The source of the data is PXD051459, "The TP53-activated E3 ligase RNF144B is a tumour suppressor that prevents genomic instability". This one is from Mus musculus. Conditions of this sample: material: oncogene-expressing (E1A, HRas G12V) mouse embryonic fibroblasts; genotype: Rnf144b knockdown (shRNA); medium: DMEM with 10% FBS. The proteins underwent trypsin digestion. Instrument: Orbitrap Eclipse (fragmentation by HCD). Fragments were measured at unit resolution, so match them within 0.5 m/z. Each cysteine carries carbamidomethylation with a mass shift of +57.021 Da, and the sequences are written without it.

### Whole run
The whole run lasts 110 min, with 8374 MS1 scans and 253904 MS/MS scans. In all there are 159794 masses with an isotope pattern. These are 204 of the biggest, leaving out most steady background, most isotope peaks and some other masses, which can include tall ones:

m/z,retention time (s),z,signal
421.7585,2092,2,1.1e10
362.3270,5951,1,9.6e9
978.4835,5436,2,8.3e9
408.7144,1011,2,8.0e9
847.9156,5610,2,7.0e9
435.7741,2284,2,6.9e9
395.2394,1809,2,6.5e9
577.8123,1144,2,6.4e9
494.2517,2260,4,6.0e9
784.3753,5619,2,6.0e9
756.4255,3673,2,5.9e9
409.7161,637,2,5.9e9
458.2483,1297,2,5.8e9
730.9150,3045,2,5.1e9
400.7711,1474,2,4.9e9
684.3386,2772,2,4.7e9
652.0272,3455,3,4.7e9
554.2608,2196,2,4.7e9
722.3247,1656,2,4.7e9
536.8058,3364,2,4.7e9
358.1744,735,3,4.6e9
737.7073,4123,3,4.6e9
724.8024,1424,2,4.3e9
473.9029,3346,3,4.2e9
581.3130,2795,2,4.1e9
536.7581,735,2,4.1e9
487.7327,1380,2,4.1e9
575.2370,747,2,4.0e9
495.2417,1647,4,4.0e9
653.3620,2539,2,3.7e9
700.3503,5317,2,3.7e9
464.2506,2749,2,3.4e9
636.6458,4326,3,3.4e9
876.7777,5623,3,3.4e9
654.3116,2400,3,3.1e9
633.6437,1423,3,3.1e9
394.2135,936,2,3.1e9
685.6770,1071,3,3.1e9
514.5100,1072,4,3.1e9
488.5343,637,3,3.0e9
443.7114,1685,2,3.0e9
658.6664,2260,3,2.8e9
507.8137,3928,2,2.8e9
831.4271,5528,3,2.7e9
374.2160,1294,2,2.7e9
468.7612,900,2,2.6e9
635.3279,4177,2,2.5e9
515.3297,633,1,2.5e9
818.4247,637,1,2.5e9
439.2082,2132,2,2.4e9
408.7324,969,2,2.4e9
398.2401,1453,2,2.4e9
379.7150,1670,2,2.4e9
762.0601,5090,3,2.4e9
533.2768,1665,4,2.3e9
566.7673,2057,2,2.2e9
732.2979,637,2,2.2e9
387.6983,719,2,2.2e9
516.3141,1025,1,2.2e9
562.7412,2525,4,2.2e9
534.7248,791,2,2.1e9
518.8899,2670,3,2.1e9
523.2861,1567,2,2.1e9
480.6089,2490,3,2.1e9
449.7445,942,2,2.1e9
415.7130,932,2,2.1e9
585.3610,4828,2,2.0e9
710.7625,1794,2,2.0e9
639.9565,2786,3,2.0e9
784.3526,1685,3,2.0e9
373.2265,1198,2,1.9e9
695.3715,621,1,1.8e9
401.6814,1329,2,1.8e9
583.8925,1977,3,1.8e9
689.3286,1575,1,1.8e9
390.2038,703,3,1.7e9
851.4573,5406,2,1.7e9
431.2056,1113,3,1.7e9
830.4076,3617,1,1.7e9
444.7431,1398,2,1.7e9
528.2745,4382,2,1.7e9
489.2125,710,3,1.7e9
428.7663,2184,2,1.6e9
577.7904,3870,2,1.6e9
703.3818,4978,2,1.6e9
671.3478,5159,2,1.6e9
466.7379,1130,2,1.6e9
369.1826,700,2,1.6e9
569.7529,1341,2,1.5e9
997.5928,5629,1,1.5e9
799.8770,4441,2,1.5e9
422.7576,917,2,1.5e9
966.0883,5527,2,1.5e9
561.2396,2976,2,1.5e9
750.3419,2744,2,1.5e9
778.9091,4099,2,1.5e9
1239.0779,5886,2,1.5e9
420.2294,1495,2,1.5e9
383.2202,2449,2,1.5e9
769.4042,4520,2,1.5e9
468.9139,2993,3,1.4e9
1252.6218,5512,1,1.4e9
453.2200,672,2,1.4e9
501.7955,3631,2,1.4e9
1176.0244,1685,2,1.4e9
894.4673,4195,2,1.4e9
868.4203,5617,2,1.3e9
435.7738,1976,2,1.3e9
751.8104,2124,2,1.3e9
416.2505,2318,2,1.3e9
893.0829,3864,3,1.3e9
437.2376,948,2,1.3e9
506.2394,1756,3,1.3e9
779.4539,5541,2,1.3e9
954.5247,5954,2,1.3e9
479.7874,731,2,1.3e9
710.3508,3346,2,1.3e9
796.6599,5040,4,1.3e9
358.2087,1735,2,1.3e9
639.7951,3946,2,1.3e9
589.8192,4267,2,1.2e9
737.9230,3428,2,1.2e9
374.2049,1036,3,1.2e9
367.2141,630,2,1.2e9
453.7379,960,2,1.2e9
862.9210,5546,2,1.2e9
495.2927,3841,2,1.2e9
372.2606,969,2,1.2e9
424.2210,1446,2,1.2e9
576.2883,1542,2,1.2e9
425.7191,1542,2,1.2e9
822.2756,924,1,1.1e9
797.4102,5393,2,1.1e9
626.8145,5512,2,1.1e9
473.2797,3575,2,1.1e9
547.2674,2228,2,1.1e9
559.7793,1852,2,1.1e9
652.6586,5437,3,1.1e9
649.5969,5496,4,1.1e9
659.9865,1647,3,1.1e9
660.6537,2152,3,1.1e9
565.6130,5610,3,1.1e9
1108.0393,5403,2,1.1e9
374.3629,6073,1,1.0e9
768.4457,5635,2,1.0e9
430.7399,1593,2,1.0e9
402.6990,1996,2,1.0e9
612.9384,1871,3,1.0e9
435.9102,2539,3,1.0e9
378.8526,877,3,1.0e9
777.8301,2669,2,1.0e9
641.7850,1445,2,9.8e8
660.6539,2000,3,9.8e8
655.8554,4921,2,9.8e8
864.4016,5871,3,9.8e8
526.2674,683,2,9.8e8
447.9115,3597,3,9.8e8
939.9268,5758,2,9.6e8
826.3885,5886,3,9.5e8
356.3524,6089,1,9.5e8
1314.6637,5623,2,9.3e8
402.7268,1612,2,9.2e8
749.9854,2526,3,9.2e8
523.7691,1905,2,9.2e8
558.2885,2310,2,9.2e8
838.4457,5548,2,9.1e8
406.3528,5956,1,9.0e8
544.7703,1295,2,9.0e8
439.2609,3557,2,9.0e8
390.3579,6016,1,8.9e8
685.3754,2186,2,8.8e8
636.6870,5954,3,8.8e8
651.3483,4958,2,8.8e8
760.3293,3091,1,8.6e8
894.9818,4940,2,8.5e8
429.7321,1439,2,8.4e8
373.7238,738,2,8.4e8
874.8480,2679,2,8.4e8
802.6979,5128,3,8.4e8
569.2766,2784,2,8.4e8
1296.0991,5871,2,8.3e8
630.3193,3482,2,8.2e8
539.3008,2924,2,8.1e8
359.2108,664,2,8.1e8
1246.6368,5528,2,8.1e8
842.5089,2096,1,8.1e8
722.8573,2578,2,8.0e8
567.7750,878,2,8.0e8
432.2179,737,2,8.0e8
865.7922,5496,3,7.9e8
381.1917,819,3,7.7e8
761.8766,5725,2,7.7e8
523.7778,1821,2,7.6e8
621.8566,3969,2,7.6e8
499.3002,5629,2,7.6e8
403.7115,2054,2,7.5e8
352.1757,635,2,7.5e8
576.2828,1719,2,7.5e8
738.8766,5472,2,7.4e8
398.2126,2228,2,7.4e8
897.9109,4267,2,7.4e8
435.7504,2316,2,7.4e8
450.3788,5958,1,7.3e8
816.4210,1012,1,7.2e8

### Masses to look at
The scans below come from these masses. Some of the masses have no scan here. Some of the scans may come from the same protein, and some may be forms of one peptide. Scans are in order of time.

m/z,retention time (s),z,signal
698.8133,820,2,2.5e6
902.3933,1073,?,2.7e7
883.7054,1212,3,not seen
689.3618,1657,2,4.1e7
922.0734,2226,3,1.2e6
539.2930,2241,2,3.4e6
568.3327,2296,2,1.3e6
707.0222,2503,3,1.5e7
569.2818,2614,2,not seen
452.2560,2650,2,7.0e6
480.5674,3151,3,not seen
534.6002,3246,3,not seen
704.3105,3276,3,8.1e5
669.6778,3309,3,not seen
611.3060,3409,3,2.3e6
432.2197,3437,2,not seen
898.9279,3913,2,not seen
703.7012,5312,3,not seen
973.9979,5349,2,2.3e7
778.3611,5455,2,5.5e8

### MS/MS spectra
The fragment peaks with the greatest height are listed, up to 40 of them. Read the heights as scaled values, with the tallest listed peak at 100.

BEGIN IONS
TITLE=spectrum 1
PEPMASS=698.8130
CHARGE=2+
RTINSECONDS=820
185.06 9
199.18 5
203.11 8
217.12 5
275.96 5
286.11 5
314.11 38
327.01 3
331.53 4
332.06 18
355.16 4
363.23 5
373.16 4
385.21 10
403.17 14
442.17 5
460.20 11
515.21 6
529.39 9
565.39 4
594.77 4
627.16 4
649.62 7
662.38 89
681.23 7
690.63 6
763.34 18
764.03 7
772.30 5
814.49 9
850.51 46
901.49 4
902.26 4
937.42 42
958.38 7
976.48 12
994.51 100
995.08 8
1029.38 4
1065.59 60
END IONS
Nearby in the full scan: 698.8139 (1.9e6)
Fragment ions: y3 = 363.23; y5 = 565.39; y6 = 662.38; y7 = 763.34; y8 = 850.51; y9 = 937.42; y10 = 994.51; y11 = 1065.59; b2 = 203.11; b3 = 332.06; b4 = 403.17; b5 = 460.20; y10-H2O = 976.48; b2-H2O = 185.06; b3-H2O = 314.11; b4-H2O = 385.21; b5-H2O = 442.17; b9-H2O = 814.49
Ranked matches:
* DSEAGSSTPTTSTR (confidence 99%)

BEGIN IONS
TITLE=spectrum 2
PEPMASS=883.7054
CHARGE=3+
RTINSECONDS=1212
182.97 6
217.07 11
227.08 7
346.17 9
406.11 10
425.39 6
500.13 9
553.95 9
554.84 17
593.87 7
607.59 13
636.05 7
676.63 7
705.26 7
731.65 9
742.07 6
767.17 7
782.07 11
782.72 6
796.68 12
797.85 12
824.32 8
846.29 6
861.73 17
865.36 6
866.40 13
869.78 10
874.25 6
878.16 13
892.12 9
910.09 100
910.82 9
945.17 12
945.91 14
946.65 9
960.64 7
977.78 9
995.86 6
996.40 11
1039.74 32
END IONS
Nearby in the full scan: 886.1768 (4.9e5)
Fragment ions: y4 = 406.11; y7 = 705.26; y14++ = 731.65; y15++ = 782.72; y17++ = 861.73; y18++ = 910.09; y19++ = 945.91; y20++ = 996.40; y21++ = 1039.74; b2 = 227.08; b15++ = 767.17; b17-H2O++ = 869.78
Ranked matches:
* EPSEESTAPSATSEEHSSTPSDGSSR (confidence 90%)

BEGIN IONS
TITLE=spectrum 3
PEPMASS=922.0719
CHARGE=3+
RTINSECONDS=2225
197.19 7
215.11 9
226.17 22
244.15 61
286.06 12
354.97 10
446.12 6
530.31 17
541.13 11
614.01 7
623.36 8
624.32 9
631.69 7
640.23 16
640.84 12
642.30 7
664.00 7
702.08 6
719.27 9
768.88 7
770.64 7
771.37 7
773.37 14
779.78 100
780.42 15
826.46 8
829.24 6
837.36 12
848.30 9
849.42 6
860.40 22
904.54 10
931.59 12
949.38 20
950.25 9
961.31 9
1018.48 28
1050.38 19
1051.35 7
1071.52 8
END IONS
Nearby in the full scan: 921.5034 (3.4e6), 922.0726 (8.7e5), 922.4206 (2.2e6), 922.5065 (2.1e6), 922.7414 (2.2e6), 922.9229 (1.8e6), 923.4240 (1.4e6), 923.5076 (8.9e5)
Fragment ions: y2 = 244.15; y6 = 719.27; y7 = 848.30; y8 = 949.38; y9 = 1050.38; y11++ = 640.84; b5 = 642.30; y2-H2O = 226.17; y11-H2O++ = 631.69; b5-H2O = 624.32; a2 = 215.11; y8 isotope = 950.25; y9 isotope = 1051.35
Ranked matches:
* ELENRPQENTCITETTEACEDPK (confidence 90%)

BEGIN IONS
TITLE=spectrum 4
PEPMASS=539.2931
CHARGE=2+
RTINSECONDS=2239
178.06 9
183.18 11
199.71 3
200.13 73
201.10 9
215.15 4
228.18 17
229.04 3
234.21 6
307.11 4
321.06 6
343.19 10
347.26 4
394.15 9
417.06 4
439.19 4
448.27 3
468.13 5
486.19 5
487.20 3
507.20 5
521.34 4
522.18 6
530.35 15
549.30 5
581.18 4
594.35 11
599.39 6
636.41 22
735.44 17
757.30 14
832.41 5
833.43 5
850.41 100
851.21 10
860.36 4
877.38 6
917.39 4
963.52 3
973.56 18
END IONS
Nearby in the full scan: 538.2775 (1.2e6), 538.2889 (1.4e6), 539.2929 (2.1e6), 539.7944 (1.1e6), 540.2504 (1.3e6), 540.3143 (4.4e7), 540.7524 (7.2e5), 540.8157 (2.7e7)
Fragment ions: y2 = 234.21; y3 = 347.26; y4 = 448.27; y5 = 549.30; y6 = 636.41; y7 = 735.44; y8 = 850.41; y9 = 963.52; b2 = 228.18; b3 = 343.19; y8-H2O = 832.41; a2 = 200.13; precursor-H2O++ = 530.35; y8 isotope = 851.21
Ranked matches:
* NIDVSTTISK (confidence 99%)

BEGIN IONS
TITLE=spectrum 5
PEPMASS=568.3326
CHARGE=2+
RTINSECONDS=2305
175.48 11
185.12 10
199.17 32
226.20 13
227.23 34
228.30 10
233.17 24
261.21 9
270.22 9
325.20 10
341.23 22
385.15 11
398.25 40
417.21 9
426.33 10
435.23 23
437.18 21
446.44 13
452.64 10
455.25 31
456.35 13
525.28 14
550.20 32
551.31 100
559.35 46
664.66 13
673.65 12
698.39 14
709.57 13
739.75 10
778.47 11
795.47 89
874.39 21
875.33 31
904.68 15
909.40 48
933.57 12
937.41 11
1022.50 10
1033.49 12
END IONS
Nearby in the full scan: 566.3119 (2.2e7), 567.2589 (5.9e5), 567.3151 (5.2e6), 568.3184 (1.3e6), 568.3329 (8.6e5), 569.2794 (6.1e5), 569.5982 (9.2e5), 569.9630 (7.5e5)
Fragment ions: y3 = 385.15; y4 = 456.35; y6 = 698.39; y7 = 795.47; y7++ = 398.25; y8 = 909.40; y8++ = 455.25; y9 = 1022.50; b2 = 227.23; b3 = 341.23; y2-H2O = 270.22; y7-NH3 = 778.47; a2 = 199.17; a9 = 933.57; precursor-H2O++ = 559.35
Ranked matches:
* ILNPNQAPLR (confidence 99%)

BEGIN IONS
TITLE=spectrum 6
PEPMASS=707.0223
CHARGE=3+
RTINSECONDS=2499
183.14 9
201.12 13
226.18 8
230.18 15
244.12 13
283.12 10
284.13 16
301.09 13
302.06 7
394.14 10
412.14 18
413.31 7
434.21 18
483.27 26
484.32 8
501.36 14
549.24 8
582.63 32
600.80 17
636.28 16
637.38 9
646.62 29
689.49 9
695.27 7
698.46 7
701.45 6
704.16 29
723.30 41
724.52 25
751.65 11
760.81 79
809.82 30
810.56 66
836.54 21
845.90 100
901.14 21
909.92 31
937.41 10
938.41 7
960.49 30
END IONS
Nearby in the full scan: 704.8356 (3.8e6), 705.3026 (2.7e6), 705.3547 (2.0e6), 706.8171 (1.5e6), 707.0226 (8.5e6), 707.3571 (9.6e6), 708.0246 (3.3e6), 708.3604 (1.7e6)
Fragment ions: y4 = 434.21; y5 = 549.24; y6 = 636.28; y7 = 723.30; y9 = 937.41; y11++ = 582.63; y12++ = 646.62; y13++ = 704.16; y14++ = 760.81; y15++ = 809.82; y16++ = 845.90; y17++ = 909.92; y18++ = 960.49; b2 = 201.12; b2-H2O = 183.14; b3-H2O = 284.13; b4-H2O = 412.14; b5-H2O = 483.27; b5 or y14-H2O+++ = 501.36; y8 or y16-H2O++ = 836.54; b5-H2O isotope = 484.32
Ranked matches:
* EATQAVLDKPETLSSDASTR (confidence 99%)

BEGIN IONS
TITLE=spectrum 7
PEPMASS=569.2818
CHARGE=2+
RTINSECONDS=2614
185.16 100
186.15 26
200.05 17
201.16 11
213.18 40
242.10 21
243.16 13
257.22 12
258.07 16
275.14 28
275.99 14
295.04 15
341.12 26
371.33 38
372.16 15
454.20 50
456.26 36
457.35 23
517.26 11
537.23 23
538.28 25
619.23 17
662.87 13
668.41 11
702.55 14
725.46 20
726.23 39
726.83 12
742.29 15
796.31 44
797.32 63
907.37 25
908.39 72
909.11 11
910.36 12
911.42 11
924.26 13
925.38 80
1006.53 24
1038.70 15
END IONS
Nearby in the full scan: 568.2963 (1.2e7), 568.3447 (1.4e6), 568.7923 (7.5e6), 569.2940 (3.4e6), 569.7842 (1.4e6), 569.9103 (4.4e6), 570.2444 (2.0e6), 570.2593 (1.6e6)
Fragment ions: y2 = 275.14; y4 = 537.23; y5 = 668.41; y7 = 796.31; y8 = 925.38; b2 = 213.18; y2-H2O = 257.22; y2-NH3 = 258.07; y8-H2O = 907.37; y8-NH3 = 908.39; y8-H2O++ = 454.20; a2 = 185.16
Ranked matches:
* VIQ(deam)AGMFDQK (confidence 45%)
* VIQAGMFDQ(deam)K (confidence 10%)
* something unlisted (confidence 45%)

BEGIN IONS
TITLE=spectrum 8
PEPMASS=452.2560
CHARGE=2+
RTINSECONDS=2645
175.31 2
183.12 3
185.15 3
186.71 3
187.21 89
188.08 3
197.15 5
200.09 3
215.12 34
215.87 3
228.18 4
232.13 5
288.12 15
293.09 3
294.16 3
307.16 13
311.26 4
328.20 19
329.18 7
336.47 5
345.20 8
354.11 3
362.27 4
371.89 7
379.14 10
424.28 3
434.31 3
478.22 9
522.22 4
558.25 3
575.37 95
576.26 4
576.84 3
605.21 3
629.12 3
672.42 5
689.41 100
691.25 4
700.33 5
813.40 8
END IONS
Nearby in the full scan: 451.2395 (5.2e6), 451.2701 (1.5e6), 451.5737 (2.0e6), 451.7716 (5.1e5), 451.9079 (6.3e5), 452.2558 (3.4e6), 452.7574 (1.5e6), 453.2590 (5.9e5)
Fragment ions: y2 = 232.13; y3 = 379.14; y4 = 478.22; y5 = 575.37; y5++ = 288.12; y6 = 689.41; y6++ = 345.20; b2 = 215.12; b3 = 329.18; y3-NH3 = 362.27; y5-NH3 = 558.25; b2-H2O = 197.15; b3-H2O = 311.26; a2 = 187.21; y5 isotope = 576.26
Ranked matches:
* TLNPVFGR (confidence 99%)

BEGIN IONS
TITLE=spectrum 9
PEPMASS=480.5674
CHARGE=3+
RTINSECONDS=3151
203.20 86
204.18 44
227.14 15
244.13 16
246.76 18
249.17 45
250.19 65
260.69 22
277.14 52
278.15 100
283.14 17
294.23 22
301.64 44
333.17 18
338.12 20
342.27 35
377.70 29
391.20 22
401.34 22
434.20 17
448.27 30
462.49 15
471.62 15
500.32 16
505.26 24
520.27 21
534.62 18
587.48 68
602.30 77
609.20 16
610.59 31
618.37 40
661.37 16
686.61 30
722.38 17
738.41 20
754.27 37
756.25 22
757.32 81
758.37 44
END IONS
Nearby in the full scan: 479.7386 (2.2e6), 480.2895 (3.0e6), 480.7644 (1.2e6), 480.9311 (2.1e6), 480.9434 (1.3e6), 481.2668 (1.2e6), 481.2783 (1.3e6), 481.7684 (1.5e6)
Fragment ions: -
Ranked matches: none found

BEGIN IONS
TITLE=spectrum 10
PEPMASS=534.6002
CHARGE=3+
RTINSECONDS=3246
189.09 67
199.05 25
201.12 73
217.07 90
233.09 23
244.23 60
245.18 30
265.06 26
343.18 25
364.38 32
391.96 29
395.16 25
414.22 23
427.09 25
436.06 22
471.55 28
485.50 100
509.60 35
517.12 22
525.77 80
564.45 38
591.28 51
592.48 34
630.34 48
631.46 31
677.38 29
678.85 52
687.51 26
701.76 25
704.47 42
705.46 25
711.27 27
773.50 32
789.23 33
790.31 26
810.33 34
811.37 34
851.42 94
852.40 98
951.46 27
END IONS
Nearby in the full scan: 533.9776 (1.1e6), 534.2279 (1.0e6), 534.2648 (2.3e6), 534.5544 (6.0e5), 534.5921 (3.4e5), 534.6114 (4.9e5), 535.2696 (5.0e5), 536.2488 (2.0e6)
Fragment ions: y2 = 244.23; y3 = 343.18; y4 = 414.22; y5 = 485.50; y7 = 773.50; y12++ = 678.85; b6-H2O = 711.27; a2 = 217.07
Ranked matches:
* EDVTHFVCQAAVPK isolated at M+1 (confidence 90%)

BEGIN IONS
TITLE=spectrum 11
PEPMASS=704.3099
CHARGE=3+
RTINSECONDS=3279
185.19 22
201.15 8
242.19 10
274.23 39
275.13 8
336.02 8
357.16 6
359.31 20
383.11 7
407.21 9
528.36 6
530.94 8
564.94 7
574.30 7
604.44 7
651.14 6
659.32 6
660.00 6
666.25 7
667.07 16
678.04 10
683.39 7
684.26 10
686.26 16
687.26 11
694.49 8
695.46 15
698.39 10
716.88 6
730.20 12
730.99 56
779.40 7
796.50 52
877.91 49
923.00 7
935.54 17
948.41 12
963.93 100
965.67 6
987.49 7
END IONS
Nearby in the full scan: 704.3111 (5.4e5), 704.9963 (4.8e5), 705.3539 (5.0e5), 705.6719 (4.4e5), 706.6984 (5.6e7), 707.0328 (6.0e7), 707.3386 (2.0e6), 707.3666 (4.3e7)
Fragment ions: y2 = 274.23; y6 = 604.44; y7++ = 359.31; y9 = 948.41; y12++ = 667.07; y14++ = 730.99; y15++ = 796.50; y16++ = 877.91; y17++ = 935.54; y18++ = 963.93; b2 = 185.19; b3 = 242.19; b4 = 357.16; b8 = 779.40
Ranked matches:
* ALGDYMGASCHACIGGTN(deam)VR (confidence 90%)

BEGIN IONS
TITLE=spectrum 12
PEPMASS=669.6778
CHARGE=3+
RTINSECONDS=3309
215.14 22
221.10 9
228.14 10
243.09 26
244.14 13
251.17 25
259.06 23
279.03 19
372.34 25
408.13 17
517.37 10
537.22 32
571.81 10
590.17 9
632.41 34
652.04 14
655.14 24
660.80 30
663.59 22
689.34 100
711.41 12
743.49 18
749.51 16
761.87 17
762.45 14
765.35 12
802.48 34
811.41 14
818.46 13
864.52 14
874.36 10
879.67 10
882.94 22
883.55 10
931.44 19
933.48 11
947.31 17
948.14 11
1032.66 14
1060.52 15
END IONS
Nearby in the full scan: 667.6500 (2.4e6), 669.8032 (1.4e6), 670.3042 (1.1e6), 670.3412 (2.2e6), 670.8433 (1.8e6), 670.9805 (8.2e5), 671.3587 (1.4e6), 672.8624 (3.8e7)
Fragment ions: y6 = 749.51; y11++ = 655.14; y12++ = 711.41; y13++ = 761.87; y14++ = 818.46; y15++ = 882.94; y16+++ = 632.41; b2 = 243.09; b3 = 372.34; a2 = 215.14
Ranked matches:
* LEELTLEETSISTEERK (confidence 99%)

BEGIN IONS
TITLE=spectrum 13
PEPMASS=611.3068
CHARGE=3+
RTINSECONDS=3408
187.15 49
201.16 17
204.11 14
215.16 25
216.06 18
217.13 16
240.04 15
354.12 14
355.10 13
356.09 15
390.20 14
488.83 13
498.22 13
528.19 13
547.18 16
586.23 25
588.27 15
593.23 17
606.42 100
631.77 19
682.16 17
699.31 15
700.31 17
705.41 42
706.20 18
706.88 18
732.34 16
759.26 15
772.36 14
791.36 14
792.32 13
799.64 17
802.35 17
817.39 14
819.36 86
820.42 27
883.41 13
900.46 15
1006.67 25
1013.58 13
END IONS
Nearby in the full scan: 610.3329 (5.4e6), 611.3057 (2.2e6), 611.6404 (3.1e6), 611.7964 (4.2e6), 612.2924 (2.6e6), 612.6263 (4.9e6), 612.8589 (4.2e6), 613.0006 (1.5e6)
Fragment ions: y2 = 204.11; y4 = 390.20; y6 = 606.42; y7 = 705.41; y8 = 819.36; b2 = 215.16; b5 = 586.23; b6 = 699.31; b8 = 900.46; b9 = 1013.58; y6-H2O = 588.27; a2 = 187.15; y8 isotope = 820.42
Ranked matches:
* TIEQNLSNINVSEADGK (confidence 99%)

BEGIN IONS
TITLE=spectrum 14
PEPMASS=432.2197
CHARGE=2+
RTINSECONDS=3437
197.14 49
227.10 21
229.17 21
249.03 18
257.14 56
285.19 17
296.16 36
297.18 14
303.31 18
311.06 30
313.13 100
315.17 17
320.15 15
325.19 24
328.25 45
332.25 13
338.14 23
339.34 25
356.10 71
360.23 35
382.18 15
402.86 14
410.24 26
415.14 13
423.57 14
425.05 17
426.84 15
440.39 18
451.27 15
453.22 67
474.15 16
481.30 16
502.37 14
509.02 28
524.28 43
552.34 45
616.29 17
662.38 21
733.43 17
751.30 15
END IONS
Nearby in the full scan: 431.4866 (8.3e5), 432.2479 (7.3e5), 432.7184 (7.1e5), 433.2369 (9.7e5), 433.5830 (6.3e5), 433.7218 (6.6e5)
Fragment ions: -
Ranked matches: unassigned

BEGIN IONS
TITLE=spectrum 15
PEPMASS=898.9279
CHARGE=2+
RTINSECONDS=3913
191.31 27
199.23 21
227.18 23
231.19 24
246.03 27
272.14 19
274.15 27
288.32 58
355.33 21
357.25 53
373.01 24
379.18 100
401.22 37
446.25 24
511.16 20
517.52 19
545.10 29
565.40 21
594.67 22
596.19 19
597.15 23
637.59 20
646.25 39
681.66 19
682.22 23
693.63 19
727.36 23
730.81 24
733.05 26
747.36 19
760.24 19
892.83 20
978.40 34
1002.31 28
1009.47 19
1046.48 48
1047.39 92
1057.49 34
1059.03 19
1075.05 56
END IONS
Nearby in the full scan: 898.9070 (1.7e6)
Fragment ions: y2 = 288.32; y4 = 446.25; y5 = 545.10; y7 = 747.36; y10 = 978.40; b3 = 379.18
Ranked matches:
* AFCLTEPSSGSDVASIR (confidence 85%)
* something unlisted (confidence 15%)

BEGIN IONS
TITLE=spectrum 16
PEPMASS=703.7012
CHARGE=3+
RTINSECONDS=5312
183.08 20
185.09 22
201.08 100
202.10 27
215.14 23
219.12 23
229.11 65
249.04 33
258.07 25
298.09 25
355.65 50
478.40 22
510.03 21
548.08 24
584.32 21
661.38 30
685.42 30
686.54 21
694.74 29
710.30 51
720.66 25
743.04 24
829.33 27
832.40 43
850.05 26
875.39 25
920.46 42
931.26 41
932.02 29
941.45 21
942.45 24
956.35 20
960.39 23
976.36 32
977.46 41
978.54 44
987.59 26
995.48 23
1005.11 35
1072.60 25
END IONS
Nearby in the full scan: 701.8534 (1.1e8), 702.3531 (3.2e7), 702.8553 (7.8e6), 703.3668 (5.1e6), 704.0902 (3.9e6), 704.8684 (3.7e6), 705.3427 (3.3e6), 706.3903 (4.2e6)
Fragment ions: y4 = 548.08; y5 = 661.38; b5 = 710.30; b5++ = 355.65; b7 = 920.46; a2 = 258.07; y16++ or y8 = 976.36
Ranked matches:
* RETYCPLIVDSLIQLCK isolated at M+1 (confidence 50%)
* something unlisted (confidence 50%)

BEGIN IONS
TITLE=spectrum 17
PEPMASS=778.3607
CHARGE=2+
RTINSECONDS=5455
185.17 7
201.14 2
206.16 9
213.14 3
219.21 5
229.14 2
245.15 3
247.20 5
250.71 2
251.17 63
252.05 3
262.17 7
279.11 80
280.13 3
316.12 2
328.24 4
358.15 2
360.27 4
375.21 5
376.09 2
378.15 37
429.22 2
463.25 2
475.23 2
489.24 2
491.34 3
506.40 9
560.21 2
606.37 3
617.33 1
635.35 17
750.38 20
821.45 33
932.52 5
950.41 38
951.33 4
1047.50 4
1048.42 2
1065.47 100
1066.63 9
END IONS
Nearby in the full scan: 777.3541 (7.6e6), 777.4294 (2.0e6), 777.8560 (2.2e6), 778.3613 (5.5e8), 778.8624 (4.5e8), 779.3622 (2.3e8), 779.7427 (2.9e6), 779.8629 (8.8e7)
Fragment ions: y2 = 262.17; y3 = 375.21; y4 = 506.40; y5 = 635.35; y6 = 750.38; y7 = 821.45; y8 = 950.41; y9 = 1065.47; b2 = 279.11; b3 = 378.15; b4 = 491.34; b5 = 606.37; y2-NH3 = 245.15; y3-NH3 = 358.15; y4-NH3 = 489.24; y5-H2O = 617.33; y8-H2O = 932.52; y9-H2O = 1047.50; b3-H2O = 360.27; a2 = 251.17; a4 = 463.25; y8 isotope = 951.33; y9 isotope = 1066.63
Ranked matches:
* MFVLDEADEMLSR (confidence 99%)

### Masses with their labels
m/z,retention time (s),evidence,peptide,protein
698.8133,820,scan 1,DSEAGSSTPTTSTR,Smarca4
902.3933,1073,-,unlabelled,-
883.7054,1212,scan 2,EPSEESTAPSATSEEHSSTPSDGSSR,Golga5
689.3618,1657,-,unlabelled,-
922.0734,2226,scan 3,ELENRPQENTCITETTEACEDPK,Dnajc21
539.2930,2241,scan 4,NIDVSTTISK,Ncaph
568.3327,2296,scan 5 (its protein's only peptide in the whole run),ILNPNQAPLR,Ap1g2 (rests on one peptide)
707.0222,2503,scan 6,EATQAVLDKPETLSSDASTR,Acadvl
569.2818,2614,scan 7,VIQ(deam)AGMFDQK (only a guess),"Smarca4 (or a close relative), if the peptide is right"
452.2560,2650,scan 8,TLNPVFGR,Myof
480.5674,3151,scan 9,unlabelled,-
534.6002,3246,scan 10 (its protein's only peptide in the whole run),EDVTHFVCQAAVPK isolated at M+1,Ap1g2 (rests on one peptide)
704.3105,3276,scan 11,ALGDYMGASCHACIGGTN(deam)VR,Eif4a1
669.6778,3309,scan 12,LEELTLEETSISTEERK,Naa25
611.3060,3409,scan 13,TIEQNLSNINVSEADGK,Ncaph
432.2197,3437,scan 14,unlabelled,-
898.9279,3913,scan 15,AFCLTEPSSGSDVASIR,Acadvl
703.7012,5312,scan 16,RETYCPLIVDSLIQLCK isolated at M+1 (only a guess),"Mrpl37, if the peptide is right"
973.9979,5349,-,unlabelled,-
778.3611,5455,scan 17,MFVLDEADEMLSR,Eif4a1 (or a close relative)

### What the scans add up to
- Scans 4 and 13: 2 peptides of Condensin complex subunit 2 (Ncaph, Q8C156). These scans cover residues 87-96 and 216-232 of its 731 residues.
- Scans 5 and 10: 2 peptides of AP-1 complex subunit gamma-like 2 (Ap1g2, O88512). These scans cover residues 712-725 and 753-762 of its 791 residues.
- Scans 6 and 15: 2 peptides of Very long-chain specific acyl-CoA dehydrogenase, mitochondrial (Acadvl, P50544). These scans cover residues 44-63 and 214-230 of its 656 residues.
- Scans 11 and 17: 2 peptides of Eukaryotic initiation factor 4A-I (Eif4a1, P60843). These scans cover residues 122-141 and 178-190 of its 406 residues. 1 of the peptides could also come from a close relative.